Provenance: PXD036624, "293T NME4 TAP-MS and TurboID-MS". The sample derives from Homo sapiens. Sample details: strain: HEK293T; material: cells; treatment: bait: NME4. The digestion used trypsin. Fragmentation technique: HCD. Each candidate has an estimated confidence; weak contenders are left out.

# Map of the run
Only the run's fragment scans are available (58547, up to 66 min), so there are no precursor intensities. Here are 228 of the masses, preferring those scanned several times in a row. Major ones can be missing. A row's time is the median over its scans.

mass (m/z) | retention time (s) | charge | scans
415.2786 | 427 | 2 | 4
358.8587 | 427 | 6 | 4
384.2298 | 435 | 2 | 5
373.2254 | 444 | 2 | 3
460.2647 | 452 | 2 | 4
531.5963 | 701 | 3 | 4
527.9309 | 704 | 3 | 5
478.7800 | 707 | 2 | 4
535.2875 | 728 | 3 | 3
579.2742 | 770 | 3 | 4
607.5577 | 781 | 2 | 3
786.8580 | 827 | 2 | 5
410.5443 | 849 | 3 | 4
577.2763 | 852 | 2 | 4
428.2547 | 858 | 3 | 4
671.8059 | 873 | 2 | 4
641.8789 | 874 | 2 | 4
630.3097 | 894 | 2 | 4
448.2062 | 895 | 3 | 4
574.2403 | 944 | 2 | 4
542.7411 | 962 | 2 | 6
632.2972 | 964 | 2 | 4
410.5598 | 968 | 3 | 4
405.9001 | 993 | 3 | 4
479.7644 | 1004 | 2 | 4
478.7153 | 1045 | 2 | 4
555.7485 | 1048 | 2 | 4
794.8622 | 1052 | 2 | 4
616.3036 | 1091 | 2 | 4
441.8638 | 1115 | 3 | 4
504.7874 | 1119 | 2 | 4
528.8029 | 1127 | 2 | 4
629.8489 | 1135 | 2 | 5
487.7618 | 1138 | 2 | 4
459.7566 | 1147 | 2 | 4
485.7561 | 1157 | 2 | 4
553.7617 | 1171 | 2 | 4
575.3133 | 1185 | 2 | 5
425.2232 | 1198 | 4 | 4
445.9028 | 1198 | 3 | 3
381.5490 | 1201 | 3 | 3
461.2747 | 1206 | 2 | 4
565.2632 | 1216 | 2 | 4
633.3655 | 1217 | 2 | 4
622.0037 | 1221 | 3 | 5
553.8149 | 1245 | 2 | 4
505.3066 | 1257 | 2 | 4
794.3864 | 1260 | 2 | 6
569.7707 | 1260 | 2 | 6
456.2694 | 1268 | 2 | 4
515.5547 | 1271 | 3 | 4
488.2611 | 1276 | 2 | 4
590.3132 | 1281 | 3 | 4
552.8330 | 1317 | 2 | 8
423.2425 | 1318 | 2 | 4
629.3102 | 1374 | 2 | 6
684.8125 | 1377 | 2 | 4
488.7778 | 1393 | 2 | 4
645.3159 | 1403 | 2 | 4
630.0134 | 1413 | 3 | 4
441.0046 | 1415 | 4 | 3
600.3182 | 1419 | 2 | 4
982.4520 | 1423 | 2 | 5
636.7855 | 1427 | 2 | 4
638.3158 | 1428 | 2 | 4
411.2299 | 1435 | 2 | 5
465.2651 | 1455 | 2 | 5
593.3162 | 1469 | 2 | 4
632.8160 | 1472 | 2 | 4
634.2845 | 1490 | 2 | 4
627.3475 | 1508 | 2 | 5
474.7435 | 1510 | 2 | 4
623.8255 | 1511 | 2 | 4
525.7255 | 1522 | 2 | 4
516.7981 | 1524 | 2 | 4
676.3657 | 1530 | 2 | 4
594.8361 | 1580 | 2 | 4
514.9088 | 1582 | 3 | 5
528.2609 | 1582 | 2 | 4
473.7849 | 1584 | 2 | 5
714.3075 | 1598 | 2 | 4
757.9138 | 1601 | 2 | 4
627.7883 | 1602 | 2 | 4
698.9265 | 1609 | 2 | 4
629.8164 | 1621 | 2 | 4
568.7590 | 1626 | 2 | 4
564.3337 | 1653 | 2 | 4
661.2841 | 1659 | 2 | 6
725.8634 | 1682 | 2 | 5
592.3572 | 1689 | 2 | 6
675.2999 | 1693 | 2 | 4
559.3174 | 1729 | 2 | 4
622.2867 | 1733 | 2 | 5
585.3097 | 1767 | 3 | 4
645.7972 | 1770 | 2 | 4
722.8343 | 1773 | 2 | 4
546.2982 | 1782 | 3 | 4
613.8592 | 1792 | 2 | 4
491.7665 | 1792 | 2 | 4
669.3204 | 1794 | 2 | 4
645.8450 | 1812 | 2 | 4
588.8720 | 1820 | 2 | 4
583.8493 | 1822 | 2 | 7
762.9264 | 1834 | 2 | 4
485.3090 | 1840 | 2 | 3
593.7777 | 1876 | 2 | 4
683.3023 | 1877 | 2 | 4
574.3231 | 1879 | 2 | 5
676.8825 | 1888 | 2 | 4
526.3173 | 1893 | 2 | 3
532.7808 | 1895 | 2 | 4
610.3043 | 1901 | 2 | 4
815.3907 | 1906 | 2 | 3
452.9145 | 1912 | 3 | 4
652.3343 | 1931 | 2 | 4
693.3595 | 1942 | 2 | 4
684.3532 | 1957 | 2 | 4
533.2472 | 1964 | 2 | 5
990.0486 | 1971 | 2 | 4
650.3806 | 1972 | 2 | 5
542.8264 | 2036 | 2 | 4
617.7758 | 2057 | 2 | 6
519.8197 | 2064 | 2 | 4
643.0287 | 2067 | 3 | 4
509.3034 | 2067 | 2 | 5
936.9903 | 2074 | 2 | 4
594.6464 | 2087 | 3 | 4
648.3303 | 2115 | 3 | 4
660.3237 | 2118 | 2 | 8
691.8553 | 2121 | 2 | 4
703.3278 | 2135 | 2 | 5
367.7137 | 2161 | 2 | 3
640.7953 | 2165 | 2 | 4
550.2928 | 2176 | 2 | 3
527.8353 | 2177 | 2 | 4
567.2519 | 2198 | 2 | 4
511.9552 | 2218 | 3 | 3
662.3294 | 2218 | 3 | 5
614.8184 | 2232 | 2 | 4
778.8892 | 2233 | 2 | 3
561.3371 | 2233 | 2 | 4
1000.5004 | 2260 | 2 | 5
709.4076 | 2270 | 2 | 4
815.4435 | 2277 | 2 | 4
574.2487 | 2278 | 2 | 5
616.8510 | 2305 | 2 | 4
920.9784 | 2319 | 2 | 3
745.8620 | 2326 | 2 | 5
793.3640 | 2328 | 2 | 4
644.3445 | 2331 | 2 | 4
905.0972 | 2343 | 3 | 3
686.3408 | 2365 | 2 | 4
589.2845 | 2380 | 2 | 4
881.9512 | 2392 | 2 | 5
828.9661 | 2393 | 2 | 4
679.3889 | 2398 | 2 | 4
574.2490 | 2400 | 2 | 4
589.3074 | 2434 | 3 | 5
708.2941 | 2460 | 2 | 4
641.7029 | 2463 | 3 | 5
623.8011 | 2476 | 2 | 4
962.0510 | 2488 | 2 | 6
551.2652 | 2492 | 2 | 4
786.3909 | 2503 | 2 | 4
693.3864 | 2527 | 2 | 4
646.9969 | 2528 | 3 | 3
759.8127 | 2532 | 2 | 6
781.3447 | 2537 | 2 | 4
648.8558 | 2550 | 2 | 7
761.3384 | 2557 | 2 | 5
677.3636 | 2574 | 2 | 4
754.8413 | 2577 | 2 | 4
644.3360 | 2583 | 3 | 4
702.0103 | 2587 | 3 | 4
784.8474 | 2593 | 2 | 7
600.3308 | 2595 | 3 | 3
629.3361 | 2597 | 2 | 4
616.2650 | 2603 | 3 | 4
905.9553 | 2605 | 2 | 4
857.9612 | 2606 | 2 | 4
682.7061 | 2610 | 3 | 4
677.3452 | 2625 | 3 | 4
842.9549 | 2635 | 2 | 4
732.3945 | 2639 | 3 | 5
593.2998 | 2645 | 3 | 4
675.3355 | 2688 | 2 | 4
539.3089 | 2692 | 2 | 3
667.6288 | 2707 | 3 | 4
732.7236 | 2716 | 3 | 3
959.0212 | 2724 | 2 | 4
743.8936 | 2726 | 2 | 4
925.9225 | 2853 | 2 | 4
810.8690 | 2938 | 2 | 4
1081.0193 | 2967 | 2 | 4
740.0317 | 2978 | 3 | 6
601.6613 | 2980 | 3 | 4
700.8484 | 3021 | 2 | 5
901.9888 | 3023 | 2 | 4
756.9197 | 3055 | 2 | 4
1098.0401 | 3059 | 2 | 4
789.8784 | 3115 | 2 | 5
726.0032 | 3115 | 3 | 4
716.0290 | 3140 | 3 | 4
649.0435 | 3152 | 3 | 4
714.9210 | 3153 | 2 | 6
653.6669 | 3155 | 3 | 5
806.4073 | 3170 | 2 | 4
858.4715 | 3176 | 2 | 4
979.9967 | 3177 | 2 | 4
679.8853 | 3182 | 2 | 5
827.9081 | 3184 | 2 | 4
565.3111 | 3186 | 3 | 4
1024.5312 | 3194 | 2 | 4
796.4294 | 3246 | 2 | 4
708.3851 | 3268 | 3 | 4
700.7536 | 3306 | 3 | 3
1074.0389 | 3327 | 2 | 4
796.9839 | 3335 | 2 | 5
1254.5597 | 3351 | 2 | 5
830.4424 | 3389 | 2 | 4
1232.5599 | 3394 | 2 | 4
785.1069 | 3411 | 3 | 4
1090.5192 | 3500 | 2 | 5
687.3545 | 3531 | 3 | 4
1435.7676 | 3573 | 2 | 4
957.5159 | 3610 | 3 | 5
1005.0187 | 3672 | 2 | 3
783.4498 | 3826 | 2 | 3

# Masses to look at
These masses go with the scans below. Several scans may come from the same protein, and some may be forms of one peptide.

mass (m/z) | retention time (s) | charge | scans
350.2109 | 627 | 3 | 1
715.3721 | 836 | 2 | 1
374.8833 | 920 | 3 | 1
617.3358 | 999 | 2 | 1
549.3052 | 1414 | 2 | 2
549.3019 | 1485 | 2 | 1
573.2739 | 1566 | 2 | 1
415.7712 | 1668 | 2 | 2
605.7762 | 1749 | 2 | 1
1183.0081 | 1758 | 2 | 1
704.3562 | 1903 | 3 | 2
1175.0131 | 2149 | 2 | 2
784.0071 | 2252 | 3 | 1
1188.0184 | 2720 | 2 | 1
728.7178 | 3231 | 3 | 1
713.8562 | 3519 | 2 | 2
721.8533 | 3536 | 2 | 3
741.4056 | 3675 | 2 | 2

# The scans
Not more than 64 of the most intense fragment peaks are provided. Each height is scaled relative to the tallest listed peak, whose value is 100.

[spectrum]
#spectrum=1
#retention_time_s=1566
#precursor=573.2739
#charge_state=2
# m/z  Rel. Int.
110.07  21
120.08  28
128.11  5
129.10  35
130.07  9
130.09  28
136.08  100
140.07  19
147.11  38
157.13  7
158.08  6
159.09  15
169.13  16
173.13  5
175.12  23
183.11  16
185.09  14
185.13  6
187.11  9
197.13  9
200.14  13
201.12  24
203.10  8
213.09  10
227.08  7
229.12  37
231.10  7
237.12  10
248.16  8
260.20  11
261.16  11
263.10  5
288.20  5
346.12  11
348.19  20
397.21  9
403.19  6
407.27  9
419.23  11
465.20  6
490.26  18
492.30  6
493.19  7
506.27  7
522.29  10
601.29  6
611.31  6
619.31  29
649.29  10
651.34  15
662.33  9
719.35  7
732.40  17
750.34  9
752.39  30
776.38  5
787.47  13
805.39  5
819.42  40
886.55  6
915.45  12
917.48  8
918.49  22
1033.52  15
Assigned peaks: imm(F) at 120.08 | y1-H2O at 129.10 | y1-NH3 at 130.09 | imm(Y) at 136.08 | y1 at 147.11 | a2 at 203.10 | b2-H2O at 213.09 | b2 at 231.10 | y2 at 260.20 | internal TED at 346.12 | y3 at 407.27 | internal TEDF at 493.19 | y4 at 522.29 | y5 at 651.34 | y6 at 752.39 | y7 at 915.45
Likeliest peptide: ETYTEDFIK [0.99]
Protein: Small ribosomal subunit protein uS9m (MRPS9, P82933)

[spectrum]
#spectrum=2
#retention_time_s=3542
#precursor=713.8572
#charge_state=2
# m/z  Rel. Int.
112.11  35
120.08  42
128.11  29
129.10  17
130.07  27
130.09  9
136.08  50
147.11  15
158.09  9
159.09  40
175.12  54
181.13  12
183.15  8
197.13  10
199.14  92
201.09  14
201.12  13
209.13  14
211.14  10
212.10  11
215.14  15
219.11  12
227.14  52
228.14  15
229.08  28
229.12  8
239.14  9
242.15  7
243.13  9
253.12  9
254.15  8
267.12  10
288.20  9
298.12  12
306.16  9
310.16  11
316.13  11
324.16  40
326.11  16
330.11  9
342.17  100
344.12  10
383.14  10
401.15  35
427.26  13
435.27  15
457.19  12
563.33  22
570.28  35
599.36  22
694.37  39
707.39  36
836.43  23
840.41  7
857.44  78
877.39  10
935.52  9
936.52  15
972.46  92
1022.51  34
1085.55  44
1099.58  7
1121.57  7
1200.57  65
Assigned peaks: a1 at 112.11 | imm(F) at 120.08 | imm(Y) at 136.08 | y1-NH3 at 158.09 | y1 at 175.12 | a2 at 199.14 | internal DL-CO at 201.12 | b2-H2O at 209.13 | b2 at 227.14 | internal DL at 229.12 | y2 at 288.20 | b3-H2O at 324.16 | b3 at 342.17 | y3 at 435.27 | y4 at 563.33 | b5 at 570.28 | y5 at 694.37 | y6-NH3 at 840.41 | y6 at 857.44 | y7 at 972.46 | y8 at 1085.55 | y9 at 1200.57
Likeliest peptide: [Delta:H(2)C(2)]-LSDLDYMQFIR [0.90]
Protein: Small ribosomal subunit protein uS9m (MRPS9, P82933)

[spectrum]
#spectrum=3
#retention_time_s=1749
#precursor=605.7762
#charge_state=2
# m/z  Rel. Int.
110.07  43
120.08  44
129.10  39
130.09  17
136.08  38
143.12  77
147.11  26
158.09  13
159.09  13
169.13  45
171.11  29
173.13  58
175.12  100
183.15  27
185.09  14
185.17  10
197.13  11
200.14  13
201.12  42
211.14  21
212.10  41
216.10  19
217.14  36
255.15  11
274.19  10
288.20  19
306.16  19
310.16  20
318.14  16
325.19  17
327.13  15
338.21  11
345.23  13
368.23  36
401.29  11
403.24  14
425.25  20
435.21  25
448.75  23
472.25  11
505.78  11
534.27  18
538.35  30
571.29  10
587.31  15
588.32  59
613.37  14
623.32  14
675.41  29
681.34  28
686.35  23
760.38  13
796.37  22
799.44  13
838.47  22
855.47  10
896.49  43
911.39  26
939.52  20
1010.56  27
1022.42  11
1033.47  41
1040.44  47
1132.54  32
Assigned peaks: imm(F) at 120.08 | a2 at 143.12 | y1-NH3 at 158.09 | b2 at 171.11 | y1 at 175.12 | y2 at 306.16 | y4 at 534.27 | y5 at 681.34 | y6 at 796.37 | y7 at 911.39 | y8-H2O at 1022.42 | y8 at 1040.44
Likeliest peptide: AVEDDFVEMR [0.99]
Protein: Mini-chromosome maintenance complex-binding protein (MCMBP, Q9BTE3)
Probable second peptide in the scan: IMDPNIVGSEHYDVAR/3 at m/z 605.96, with y3 at 345.23 | y5 at 623.32 | y6 at 760.38 | y9 at 1033.47 | y10 at 1132.54

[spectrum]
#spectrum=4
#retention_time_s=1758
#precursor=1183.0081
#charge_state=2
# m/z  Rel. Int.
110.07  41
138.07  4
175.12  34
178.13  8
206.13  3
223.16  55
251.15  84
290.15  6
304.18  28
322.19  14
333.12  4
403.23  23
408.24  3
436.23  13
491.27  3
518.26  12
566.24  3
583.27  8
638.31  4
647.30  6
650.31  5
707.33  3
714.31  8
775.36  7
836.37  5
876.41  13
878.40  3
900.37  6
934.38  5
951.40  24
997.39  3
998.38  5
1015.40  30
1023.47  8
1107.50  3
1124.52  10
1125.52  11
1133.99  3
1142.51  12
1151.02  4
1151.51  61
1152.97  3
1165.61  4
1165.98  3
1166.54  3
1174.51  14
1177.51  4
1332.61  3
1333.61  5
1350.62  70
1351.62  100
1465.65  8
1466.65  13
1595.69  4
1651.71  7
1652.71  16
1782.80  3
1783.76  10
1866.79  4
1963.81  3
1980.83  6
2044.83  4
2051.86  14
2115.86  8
Assigned peaks: imm(H) at 110.07 | y1 at 175.12 | a2 at 223.16 | b2 at 251.15 | y2 at 290.15 | b3-H2O at 304.18 | b3 at 322.19 | internal ANM[Oxidation] at 333.12 | y3 at 403.23 | a4 at 408.24 | b4 at 436.23 | y4 at 518.26 | b5-NH3 at 566.24 | b5 at 583.27 | y5 at 647.30 | b6-CH4SO at 650.31 | b7-CH4SO at 707.33 | b6 at 714.31 | y6 at 775.36 | b8-CH4SO at 836.37 | y7 at 876.41 | b8 at 900.37 | b9-CH4SO at 951.40 | b9-H2O at 997.39 | b9 at 1015.40 | y8 at 1023.47 | y9-NH3 at 1107.50 | y9 at 1124.52 | y9 13C at 1125.52 | y11-H2O at 1332.61 | y11 at 1350.62 | y11 13C at 1351.62 | y12 at 1465.65 | y12 13C at 1466.65 | y14 at 1651.71 | b16-CH4SO at 1783.76
Likeliest peptide: HLANM[Oxidation]MGEDPETFTQEDIDR [0.98]
Protein: Small ribosomal subunit protein uS9m (MRPS9, P82933)

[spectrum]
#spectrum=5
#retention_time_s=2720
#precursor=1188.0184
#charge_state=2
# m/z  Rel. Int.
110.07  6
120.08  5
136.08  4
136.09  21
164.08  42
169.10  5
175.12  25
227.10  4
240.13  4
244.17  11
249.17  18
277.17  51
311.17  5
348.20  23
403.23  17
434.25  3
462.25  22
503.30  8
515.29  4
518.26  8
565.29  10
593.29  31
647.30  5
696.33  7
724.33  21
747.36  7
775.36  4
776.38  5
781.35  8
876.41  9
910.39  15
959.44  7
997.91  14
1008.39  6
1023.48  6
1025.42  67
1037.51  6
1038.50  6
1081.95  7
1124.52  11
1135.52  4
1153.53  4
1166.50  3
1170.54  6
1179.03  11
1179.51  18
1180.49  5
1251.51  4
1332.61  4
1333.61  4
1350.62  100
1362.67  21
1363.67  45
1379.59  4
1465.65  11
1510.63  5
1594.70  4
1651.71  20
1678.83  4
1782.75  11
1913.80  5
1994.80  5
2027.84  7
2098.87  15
Compared with scan 4, the neutral mass is about 10.02 Da heavier. Recurring here: that scan's y5, y6, y7, y8, y9, y11, y12 and y14. Moved by the same mass: that scan's b5 to 593.29, b6 to 724.33, b8 to 910.39, b9 to 1025.42.
Assigned peaks: imm(H) at 110.07 | imm(F) at 120.08 | a1 at 136.09 | b1 at 164.08 | y1 at 175.12 | internal PE at 227.10 | a2 at 249.17 | b2 at 277.17 | b3 at 348.20 | y3 at 403.23 | a4 at 434.25 | b4 at 462.25 | y4 at 518.26 | a5 at 565.29 | b5 at 593.29 | y5 at 647.30 | a6 at 696.33 | b6 at 724.33 | y6 at 775.36 | b7 at 781.35 | y7 at 876.41 | b8 at 910.39 | b9-NH3 at 1008.39 | y8 at 1023.48 | b9 at 1025.42 | y9 at 1124.52 | p-NH3^2 at 1179.51 | b11 at 1251.51 | y11-H2O at 1332.61 | y11-H2O 13C at 1333.61 | y11 at 1350.62 | y12 at 1465.65 | y13 at 1594.70 | y14 at 1651.71 | y15 at 1782.75 | y16 at 1913.80 | y17 at 2027.84 | y18 at 2098.87
Likeliest peptide: [Delta:H(2)C(2)]-HLANMMGEDPETFTQEDIDR [0.90]
Protein: Small ribosomal subunit protein uS9m (MRPS9, P82933)

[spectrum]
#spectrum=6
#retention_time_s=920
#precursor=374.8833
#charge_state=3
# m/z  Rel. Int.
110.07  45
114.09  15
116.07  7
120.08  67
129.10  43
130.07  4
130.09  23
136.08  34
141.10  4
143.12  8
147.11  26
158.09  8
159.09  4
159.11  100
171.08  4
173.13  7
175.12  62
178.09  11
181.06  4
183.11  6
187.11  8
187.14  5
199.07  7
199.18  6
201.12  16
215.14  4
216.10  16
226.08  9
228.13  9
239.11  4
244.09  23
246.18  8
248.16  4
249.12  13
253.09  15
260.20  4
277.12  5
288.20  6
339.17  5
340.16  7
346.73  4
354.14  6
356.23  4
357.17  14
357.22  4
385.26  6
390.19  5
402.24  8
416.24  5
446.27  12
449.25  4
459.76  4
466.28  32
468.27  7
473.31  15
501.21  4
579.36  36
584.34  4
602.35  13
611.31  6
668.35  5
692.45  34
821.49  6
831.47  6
Assigned peaks: imm(Y) at 136.08 | y1-NH3 at 158.09 | a2 at 159.11 | y1 at 175.12 | b2 at 187.11 | internal NEL-H2O at 339.17 | y5^2 at 346.73 | internal NEL at 357.17 | y6-H2O^2 at 402.24 | y3-NH3 at 449.25 | y7-NH3^2 at 459.76 | y3 at 466.28 | y7^2 at 468.27 | y4 at 579.36 | y5 at 692.45 | y6 at 821.49
Likeliest peptide: SVNELIYKR selected as M+1 [0.90] / [Acetyl]-M[Oxidation]QLLPPPIR [0.05]
Different peptides fit this precursor.
Protein: Large ribosomal subunit protein uL30 (RPL7, P18124)

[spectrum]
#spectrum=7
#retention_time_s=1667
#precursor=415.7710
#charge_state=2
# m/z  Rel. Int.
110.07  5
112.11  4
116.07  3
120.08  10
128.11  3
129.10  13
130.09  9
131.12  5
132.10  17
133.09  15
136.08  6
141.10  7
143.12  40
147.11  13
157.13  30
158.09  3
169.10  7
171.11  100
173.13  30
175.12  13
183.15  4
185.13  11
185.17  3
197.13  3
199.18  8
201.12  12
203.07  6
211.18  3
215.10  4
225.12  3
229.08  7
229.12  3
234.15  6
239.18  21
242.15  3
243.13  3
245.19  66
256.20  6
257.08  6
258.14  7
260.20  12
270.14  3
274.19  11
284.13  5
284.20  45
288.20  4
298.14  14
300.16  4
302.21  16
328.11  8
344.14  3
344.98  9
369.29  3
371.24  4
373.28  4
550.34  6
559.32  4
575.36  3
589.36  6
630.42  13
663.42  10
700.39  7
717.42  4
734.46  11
Assigned peaks: y1-H2O at 129.10 | y1-NH3 at 130.09 | y1 at 147.11 | y2 at 260.20 | b3 at 371.24 | y3 at 373.28 | y5 at 589.36
Likeliest peptide: KLESLLK [0.80] / SLSGLILK [0.05]
Different peptides fit this precursor.
Protein: 1-phosphatidylinositol 4,5-bisphosphate phosphodiesterase eta-1 (PLCH1, Q4KWH8), if the peptide is right

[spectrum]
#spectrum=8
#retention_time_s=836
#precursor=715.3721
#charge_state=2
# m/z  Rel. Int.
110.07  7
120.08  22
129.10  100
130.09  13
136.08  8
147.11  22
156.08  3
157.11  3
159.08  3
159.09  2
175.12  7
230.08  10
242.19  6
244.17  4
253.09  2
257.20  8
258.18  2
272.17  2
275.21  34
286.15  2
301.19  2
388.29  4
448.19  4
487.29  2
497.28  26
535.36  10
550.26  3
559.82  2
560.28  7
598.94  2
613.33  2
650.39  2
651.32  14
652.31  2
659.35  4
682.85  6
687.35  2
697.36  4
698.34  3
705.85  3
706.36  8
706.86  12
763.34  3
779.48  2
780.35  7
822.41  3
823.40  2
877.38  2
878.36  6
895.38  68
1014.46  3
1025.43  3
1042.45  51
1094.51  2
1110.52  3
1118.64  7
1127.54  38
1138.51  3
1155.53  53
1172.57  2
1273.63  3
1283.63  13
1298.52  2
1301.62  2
Assigned peaks: imm(F) at 120.08 | y1-H2O at 129.10 | y1-NH3 at 130.09 | imm(Y) at 136.08 | y1 at 147.11 | internal IK at 242.19 | y2-H2O at 257.20 | y2-NH3 at 258.18 | y2 at 275.21 | b2 at 286.15 | y3 at 388.29 | b7^2 at 448.19 | y4 at 535.36 | b4 at 550.26 | y5 at 650.39 | b5 at 651.32 | p-H2O^2 at 706.36 | p-NH3^2 at 706.86 | b6 at 780.35 | b7-H2O at 877.38 | b7-NH3 at 878.36 | b7 at 895.38 | a8 at 1014.46 | b8-NH3 at 1025.43 | b8 at 1042.45 | a9 at 1127.54 | b9-NH3 at 1138.51 | b9 at 1155.53 | y10 at 1273.63 | b10 at 1283.63
Likeliest peptide: RETYTEDFIKK [0.99]
Protein: Small ribosomal subunit protein uS9m (MRPS9, P82933)

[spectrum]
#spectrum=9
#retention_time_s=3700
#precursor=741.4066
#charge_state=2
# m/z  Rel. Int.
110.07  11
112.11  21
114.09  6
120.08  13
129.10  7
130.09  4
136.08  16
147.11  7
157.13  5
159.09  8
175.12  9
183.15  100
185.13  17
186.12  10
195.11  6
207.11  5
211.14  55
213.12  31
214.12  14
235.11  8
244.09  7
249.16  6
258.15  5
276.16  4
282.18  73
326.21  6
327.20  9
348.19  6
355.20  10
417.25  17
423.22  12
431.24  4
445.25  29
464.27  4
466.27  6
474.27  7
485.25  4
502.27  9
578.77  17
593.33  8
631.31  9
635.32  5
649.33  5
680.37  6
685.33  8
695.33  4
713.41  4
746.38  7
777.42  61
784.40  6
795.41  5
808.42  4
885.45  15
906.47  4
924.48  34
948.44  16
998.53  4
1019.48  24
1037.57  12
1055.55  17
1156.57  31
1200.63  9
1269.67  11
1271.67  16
Assigned peaks: imm(F) at 120.08 | y1-H2O at 129.10 | y1-NH3 at 130.09 | imm(Y) at 136.08 | y1 at 147.11 | internal IA-CO at 157.13 | a2 at 183.15 | internal IA at 185.13 | internal AY-CO at 207.11 | b2 at 211.14 | internal AY at 235.11 | y2-H2O at 258.15 | y2 at 276.16 | b3 at 282.18 | internal IAY at 348.19 | internal PSGL at 355.20 | a4 at 417.25 | y3 at 423.22 | b4 at 445.25 | internal PSGLF at 502.27 | y5 at 593.33 | internal PSGLFE at 631.31 | y6 at 680.37 | y7 at 777.42 | y8-H2O at 906.47 | y8 at 924.48 | y9 at 1037.57 | y10 at 1200.63 | y11 at 1271.67
Likeliest peptide: [Delta:H(2)C(2)]-AIAYLFPSGLFEK [0.85]
Protein: Small ribosomal subunit protein uS9m (MRPS9, P82933)

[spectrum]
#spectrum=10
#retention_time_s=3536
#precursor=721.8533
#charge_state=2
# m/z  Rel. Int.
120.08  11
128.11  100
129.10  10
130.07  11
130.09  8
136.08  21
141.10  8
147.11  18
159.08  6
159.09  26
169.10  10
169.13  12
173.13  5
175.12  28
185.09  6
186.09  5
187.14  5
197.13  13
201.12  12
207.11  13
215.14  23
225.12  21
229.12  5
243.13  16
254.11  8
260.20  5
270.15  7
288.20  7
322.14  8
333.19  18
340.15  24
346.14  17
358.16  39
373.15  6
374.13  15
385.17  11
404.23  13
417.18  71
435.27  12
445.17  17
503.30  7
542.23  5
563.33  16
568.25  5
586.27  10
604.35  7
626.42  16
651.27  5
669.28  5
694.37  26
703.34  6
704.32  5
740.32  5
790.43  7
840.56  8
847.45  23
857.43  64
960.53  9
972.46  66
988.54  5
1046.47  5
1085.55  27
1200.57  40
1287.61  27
Relative to scan 2, this peptide measures about 15.99 Da heavier. Shared peaks include scan 2's y2, y3, y4, y5, y6, y7, y8 and y9. Shifted by that mass: scan 2's b2 to 243.13, b3 to 358.16, b5 to 586.27.
Assigned peaks: imm(F) at 120.08 | a1 at 128.11 | imm(Y) at 136.08 | y1 at 175.12 | internal DL-CO at 201.12 | a2 at 215.14 | b2-H2O at 225.12 | internal DL at 229.12 | b2 at 243.13 | y2 at 288.20 | b3-H2O at 340.15 | b3 at 358.16 | y3 at 435.27 | y4 at 563.33 | b5 at 586.27 | y5 at 694.37 | y6 at 857.43 | y7 at 972.46 | y8 at 1085.55 | y9 at 1200.57 | y10 at 1287.61
Likeliest peptide: [Acetyl]-LSDLDYMQFIR [0.85]
Protein: Small ribosomal subunit protein uS9m (MRPS9, P82933)

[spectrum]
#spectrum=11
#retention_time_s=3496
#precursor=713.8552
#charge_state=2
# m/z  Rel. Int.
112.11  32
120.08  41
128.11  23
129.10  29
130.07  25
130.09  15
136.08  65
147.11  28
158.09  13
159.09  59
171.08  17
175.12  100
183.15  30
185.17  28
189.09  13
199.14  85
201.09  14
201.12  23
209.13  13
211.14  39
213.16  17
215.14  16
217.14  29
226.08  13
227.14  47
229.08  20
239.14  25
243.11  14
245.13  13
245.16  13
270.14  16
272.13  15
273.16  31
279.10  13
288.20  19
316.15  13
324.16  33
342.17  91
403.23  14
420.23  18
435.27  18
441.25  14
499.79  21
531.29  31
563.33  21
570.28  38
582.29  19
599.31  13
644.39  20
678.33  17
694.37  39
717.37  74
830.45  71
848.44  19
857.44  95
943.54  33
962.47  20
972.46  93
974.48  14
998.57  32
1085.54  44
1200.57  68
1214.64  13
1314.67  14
The same precursor as scan 2. Shared peaks include scan 2's y2, y3, y4, y5, y6, y7, y8 and y9.
Assigned peaks: a1 at 112.11 | imm(F) at 120.08 | imm(Y) at 136.08 | y1-NH3 at 158.09 | y1 at 175.12 | a2 at 199.14 | b2-H2O at 209.13 | b2 at 227.14 | internal DY at 279.10 | y2 at 288.20 | internal SDL at 316.15 | b3-H2O at 324.16 | b3 at 342.17 | y3 at 435.27 | y4 at 563.33 | b5 at 570.28 | y5 at 694.37 | y6 at 857.44 | y7 at 972.46 | y8 at 1085.54 | y9 at 1200.57
Likeliest peptide: [Delta:H(2)C(2)]-LSDLDYMQFIR [0.85]
Protein: Small ribosomal subunit protein uS9m (MRPS9, P82933)

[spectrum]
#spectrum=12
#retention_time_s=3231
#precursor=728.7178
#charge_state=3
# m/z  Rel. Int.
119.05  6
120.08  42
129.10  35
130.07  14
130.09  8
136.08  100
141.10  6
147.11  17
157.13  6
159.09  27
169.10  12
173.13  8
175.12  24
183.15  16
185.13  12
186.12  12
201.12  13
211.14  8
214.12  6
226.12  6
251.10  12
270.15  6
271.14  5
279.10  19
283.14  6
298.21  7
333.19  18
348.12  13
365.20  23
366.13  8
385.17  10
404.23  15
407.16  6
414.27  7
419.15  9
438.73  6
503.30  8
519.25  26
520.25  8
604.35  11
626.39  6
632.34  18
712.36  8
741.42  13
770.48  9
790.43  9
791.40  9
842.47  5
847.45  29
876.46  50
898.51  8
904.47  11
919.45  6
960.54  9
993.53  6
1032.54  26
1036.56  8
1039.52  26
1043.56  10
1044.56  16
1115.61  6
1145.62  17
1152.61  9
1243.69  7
Assigned peaks: imm(F) at 120.08 | imm(Y) at 136.08 | y1 at 175.12 | internal PI-CO at 183.15 | internal PI at 211.14 | internal DY-CO at 251.10 | internal DY at 279.10 | y6^2 at 365.20 | internal DYQ at 407.16 | y7^2 at 438.73 | y4 at 519.25 | b6 at 626.39 | y5 at 632.34 | y6-NH3 at 712.36 | b7 at 741.42 | y7 at 876.46 | b8 at 904.47 | b9 at 1032.54 | y8 at 1039.52 | b10 at 1145.62 | y9 at 1152.61
Likeliest peptide: IKVN[Deamidated]GIDYQLYFPITQDR [0.90]
Protein: Small ribosomal subunit protein uS9m (MRPS9, P82933)

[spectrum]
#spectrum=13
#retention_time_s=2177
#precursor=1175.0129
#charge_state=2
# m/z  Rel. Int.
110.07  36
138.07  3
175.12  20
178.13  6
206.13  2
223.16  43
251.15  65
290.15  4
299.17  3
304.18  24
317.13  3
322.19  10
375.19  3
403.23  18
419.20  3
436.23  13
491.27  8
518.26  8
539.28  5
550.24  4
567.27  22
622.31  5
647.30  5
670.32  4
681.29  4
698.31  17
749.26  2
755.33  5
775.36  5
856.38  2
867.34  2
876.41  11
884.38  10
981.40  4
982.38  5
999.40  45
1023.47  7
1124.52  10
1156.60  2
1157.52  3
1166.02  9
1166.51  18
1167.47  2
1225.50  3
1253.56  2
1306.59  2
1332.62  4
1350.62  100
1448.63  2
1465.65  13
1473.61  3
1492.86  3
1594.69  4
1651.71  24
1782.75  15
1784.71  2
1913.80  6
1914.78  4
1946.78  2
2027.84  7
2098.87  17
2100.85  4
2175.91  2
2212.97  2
Against scan 4, this peptide measures about 15.99 Da lighter. Recurring here: that scan's y5, y6, y7, y8, y9, y11, y12 and y14. Shifted by that mass: scan 4's b5 to 567.27, b6 to 698.31, b8 to 884.38, b9 to 999.40.
Assigned peaks: imm(H) at 110.07 | y1 at 175.12 | a2 at 223.16 | b2 at 251.15 | y2 at 290.15 | internal LAN at 299.17 | b3-H2O at 304.18 | internal ANM at 317.13 | b3 at 322.19 | y3 at 403.23 | b4-NH3 at 419.20 | b4 at 436.23 | y4 at 518.26 | a5 at 539.28 | b5-NH3 at 550.24 | b5 at 567.27 | y5 at 647.30 | a6 at 670.32 | b6-NH3 at 681.29 | b6 at 698.31 | b7 at 755.33 | y6 at 775.36 | a8 at 856.38 | b8-NH3 at 867.34 | y7 at 876.41 | b8 at 884.38 | b9-H2O at 981.40 | b9-NH3 at 982.38 | b9 at 999.40 | y8 at 1023.47 | y9 at 1124.52 | p-NH3^2 at 1166.51 | b11 at 1225.50 | y10 at 1253.56 | y11-H2O at 1332.62 | y11 at 1350.62 | y12-NH3 at 1448.63 | y12 at 1465.65 | b13 at 1473.61 | y13 at 1594.69 | y14 at 1651.71 | y15 at 1782.75 | y16 at 1913.80 | b17 at 1946.78 | y17 at 2027.84 | y18 at 2098.87
Likeliest peptide: HLANMMGEDPETFTQEDIDR [0.99]
Protein: Small ribosomal subunit protein uS9m (MRPS9, P82933)

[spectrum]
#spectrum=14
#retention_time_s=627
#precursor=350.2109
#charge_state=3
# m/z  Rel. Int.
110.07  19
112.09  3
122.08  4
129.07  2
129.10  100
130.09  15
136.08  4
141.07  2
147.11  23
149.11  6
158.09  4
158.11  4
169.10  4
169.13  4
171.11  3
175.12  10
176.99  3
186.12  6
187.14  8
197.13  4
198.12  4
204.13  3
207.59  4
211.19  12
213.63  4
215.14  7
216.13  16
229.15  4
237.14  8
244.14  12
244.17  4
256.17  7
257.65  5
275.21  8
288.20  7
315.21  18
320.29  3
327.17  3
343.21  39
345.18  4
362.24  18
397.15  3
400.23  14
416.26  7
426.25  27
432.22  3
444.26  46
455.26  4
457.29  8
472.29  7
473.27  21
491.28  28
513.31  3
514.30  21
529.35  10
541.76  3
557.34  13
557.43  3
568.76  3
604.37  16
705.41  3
Assigned peaks: imm(R-NH3) at 112.09 | y1-H2O at 129.10 | y1-NH3 at 130.09 | y1 at 147.11 | internal TL-CO at 187.14 | internal TL-H2O at 197.13 | internal SK-H2O at 198.12 | b4-H2O^2 at 213.63 | internal TL at 215.14 | internal SK at 216.13 | y4-H2O^2 at 237.14 | b2 at 244.14 | y2 at 275.21 | a3 at 315.21 | internal ESK-H2O at 327.17 | b3 at 343.21 | internal ESK at 345.18 | y3 at 362.24 | a4 at 416.26 | b4-H2O at 426.25 | b4 at 444.26 | y4-H2O at 473.27 | y4 at 491.28 | a5 at 529.35 | b5 at 557.34 | y5 at 604.37 | y6 at 705.41
Likeliest peptide: RSVTLESKK selected as M+1 [0.99]
Protein: Small ribosomal subunit protein uS9m (MRPS9, P82933)

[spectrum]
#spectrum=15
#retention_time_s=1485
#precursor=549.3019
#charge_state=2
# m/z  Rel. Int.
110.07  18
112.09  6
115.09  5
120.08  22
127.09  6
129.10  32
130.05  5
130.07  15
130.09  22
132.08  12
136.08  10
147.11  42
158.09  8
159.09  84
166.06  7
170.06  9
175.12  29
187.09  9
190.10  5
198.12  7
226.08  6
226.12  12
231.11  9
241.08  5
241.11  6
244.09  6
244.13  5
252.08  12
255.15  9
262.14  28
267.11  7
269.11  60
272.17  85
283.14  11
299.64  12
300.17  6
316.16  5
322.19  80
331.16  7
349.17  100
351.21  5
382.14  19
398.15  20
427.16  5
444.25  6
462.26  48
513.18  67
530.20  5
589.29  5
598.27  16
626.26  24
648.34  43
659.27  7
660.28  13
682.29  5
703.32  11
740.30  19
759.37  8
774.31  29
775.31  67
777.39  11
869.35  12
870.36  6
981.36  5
Assigned peaks: imm(R-NH3) at 112.09 | a1 at 127.09 | y1-NH3 at 158.09 | y1 at 175.12 | a2 at 198.12 | b2 at 226.12 | a3 at 255.15 | y2 at 272.17 | b3 at 283.14 | y5 at 589.29
Likeliest peptide: [Delta:H(2)C(2)]-QAGLLTTDPR [0.40]
Protein: Small ribosomal subunit protein uS9m (MRPS9, P82933), if the peptide is right

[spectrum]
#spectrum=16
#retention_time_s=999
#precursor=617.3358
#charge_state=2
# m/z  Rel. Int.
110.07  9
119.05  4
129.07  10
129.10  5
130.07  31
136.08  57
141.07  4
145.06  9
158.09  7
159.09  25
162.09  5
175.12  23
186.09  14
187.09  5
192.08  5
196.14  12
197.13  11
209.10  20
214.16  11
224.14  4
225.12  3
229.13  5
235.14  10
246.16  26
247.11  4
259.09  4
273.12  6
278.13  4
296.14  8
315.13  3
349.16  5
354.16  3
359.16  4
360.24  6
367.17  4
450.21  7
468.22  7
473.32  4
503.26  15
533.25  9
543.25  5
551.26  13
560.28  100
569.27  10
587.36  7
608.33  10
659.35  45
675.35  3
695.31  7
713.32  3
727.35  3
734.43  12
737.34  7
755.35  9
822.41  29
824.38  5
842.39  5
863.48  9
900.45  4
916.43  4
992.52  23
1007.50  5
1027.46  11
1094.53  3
Assigned peaks: y1-NH3 at 158.09 | y1 at 175.12 | a2 at 214.16 | b2-H2O at 224.14 | b2-NH3 at 225.12 | b3-NH3 at 354.16 | y3 at 360.24 | y4 at 473.32 | y5 at 587.36 | p-H2O^2 at 608.33 | y6 at 734.43 | y7 at 863.48 | y8 at 992.52
Likeliest peptide: QIEEFNIGKR [0.99]
Protein: Small ribosomal subunit protein uS9m (MRPS9, P82933)

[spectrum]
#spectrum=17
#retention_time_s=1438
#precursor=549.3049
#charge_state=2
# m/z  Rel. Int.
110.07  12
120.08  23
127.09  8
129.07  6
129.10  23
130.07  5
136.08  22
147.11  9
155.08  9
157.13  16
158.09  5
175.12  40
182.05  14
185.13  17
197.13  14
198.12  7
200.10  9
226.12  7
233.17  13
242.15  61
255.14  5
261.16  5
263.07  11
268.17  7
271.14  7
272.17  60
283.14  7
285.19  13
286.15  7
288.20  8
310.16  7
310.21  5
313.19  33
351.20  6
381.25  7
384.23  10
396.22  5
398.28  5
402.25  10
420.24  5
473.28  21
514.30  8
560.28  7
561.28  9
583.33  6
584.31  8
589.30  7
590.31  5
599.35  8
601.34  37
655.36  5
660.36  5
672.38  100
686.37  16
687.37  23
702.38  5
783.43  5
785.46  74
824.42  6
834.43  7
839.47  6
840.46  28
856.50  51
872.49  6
Assigned peaks: a1 at 127.09 | b1 at 155.08 | y1-NH3 at 158.09 | y1 at 175.12 | a2 at 198.12 | b2 at 226.12 | a3 at 255.14 | y2 at 272.17 | b3 at 283.14 | b4 at 396.22 | y5 at 589.30 | y6 at 702.38 | y8 at 872.49
Likeliest peptide: [Delta:H(2)C(2)]-QAGLLTTDPR [0.90]
Protein: Small ribosomal subunit protein uS9m (MRPS9, P82933)

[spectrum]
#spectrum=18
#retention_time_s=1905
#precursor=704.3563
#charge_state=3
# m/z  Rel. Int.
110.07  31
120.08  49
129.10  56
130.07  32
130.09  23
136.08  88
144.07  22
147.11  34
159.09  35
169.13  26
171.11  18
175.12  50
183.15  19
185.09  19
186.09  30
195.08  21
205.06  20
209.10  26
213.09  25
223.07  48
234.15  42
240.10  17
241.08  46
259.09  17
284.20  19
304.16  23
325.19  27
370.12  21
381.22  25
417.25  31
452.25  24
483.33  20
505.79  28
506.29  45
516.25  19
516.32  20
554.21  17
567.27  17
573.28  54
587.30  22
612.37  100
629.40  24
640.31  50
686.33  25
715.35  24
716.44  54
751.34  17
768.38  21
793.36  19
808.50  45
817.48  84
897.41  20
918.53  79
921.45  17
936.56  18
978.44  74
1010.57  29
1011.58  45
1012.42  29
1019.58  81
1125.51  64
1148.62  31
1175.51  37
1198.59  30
Assigned peaks: b2-H2O^2 at 120.08 | y1-H2O at 129.10 | y1-NH3 at 130.09 | imm(Y) at 136.08 | y1 at 147.11 | y2 at 234.15 | internal PVQ at 325.19 | y3 at 381.22 | y4 at 452.25 | b4 at 483.33 | b5 at 612.37 | y6 at 640.31 | y7-NH3 at 751.34 | y7 at 768.38 | b7 at 808.50 | y8 at 897.41 | b8 at 936.56 | y10 at 1175.51
Likeliest peptide: KQLIEPVQYDEQGMAFSK [0.99]
Protein: Small ribosomal subunit protein uS9m (MRPS9, P82933)

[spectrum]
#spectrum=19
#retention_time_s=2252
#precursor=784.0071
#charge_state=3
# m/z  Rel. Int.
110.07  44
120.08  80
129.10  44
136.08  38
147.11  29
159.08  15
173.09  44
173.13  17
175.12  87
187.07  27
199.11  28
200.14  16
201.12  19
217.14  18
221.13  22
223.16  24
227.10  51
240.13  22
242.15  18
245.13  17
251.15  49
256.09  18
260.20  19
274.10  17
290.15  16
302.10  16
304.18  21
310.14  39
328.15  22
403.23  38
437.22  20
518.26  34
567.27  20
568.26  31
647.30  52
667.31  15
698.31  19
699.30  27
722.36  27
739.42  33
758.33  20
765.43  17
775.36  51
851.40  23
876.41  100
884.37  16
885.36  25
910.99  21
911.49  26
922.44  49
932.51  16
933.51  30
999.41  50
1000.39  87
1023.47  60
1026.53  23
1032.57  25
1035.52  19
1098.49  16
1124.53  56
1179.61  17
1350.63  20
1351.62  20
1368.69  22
Against scan 13, the neutral mass is about 0.99 Da heavier. The peaks in common include that scan's y3, y4, y5, y6, y7, y8, y9 and y11. Moved by the same mass: that scan's b4 to 437.22, b5 to 568.26, b6 to 699.30, b8 to 885.36, b9 to 1000.39.
Assigned peaks: imm(H) at 110.07 | imm(F) at 120.08 | internal AN[Deamidated]-CO at 159.08 | y1 at 175.12 | internal AN[Deamidated] at 187.07 | internal PE-CO at 199.11 | a2 at 223.16 | internal PE at 227.10 | b2 at 251.15 | y2 at 290.15 | internal GED at 302.10 | b3-H2O at 304.18 | internal PET-H2O at 310.14 | internal PET at 328.15 | y3 at 403.23 | b4 at 437.22 | y4 at 518.26 | b5 at 568.26 | y5 at 647.30 | y11-NH3^2 at 667.31 | b6 at 699.30 | y6-NH3 at 758.33 | y6 at 775.36 | y7 at 876.41 | b8 at 885.36 | b9 at 1000.39 | y8 at 1023.47 | y9 at 1124.53 | y11 at 1350.63 | y11 13C at 1351.62
Likeliest peptide: HLAN[Deamidated]MMGEDPETFTQEDIDR [0.95]
Protein: Small ribosomal subunit protein uS9m (MRPS9, P82933)

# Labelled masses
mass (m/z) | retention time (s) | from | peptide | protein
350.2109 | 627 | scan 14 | RSVTLESKK selected as M+1 | MRPS9
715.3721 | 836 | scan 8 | RETYTEDFIKK | MRPS9
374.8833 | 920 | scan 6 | SVNELIYKR selected as M+1 | RPL7
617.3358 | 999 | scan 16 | QIEEFNIGKR | MRPS9
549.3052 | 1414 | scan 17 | [Delta:H(2)C(2)]-QAGLLTTDPR | MRPS9
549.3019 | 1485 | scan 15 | [Delta:H(2)C(2)]-QAGLLTTDPR (only a guess) | MRPS9, if the peptide is right
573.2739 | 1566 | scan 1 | ETYTEDFIK | MRPS9
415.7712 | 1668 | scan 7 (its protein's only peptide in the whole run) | KLESLLK (uncertain) | PLCH1, if the peptide is right (rests on one peptide)
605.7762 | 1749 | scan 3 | AVEDDFVEMR | MCMBP
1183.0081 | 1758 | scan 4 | HLANM[Oxidation]MGEDPETFTQEDIDR | MRPS9
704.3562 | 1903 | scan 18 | KQLIEPVQYDEQGMAFSK | MRPS9
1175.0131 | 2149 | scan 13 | HLANMMGEDPETFTQEDIDR | MRPS9
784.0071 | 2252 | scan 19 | HLAN[Deamidated]MMGEDPETFTQEDIDR | MRPS9
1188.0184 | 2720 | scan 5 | [Delta:H(2)C(2)]-HLANMMGEDPETFTQEDIDR | MRPS9
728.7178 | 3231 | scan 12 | IKVN[Deamidated]GIDYQLYFPITQDR | MRPS9
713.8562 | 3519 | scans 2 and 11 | [Delta:H(2)C(2)]-LSDLDYMQFIR | MRPS9
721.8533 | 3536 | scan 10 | [Acetyl]-LSDLDYMQFIR | MRPS9
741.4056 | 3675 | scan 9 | [Delta:H(2)C(2)]-AIAYLFPSGLFEK | MRPS9

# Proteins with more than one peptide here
- Scans 1, 2, 4, 5, 8, 9, 10, 11, 12, 13, 14, 16, 17, 18 and 19: 10 peptides of Small ribosomal subunit protein uS9m (MRPS9, P82933). These scans cover residues 66-119, 213-223, 246-271, 293-310 and 366-375 of its 396 residues. Scan 15 may belong here too.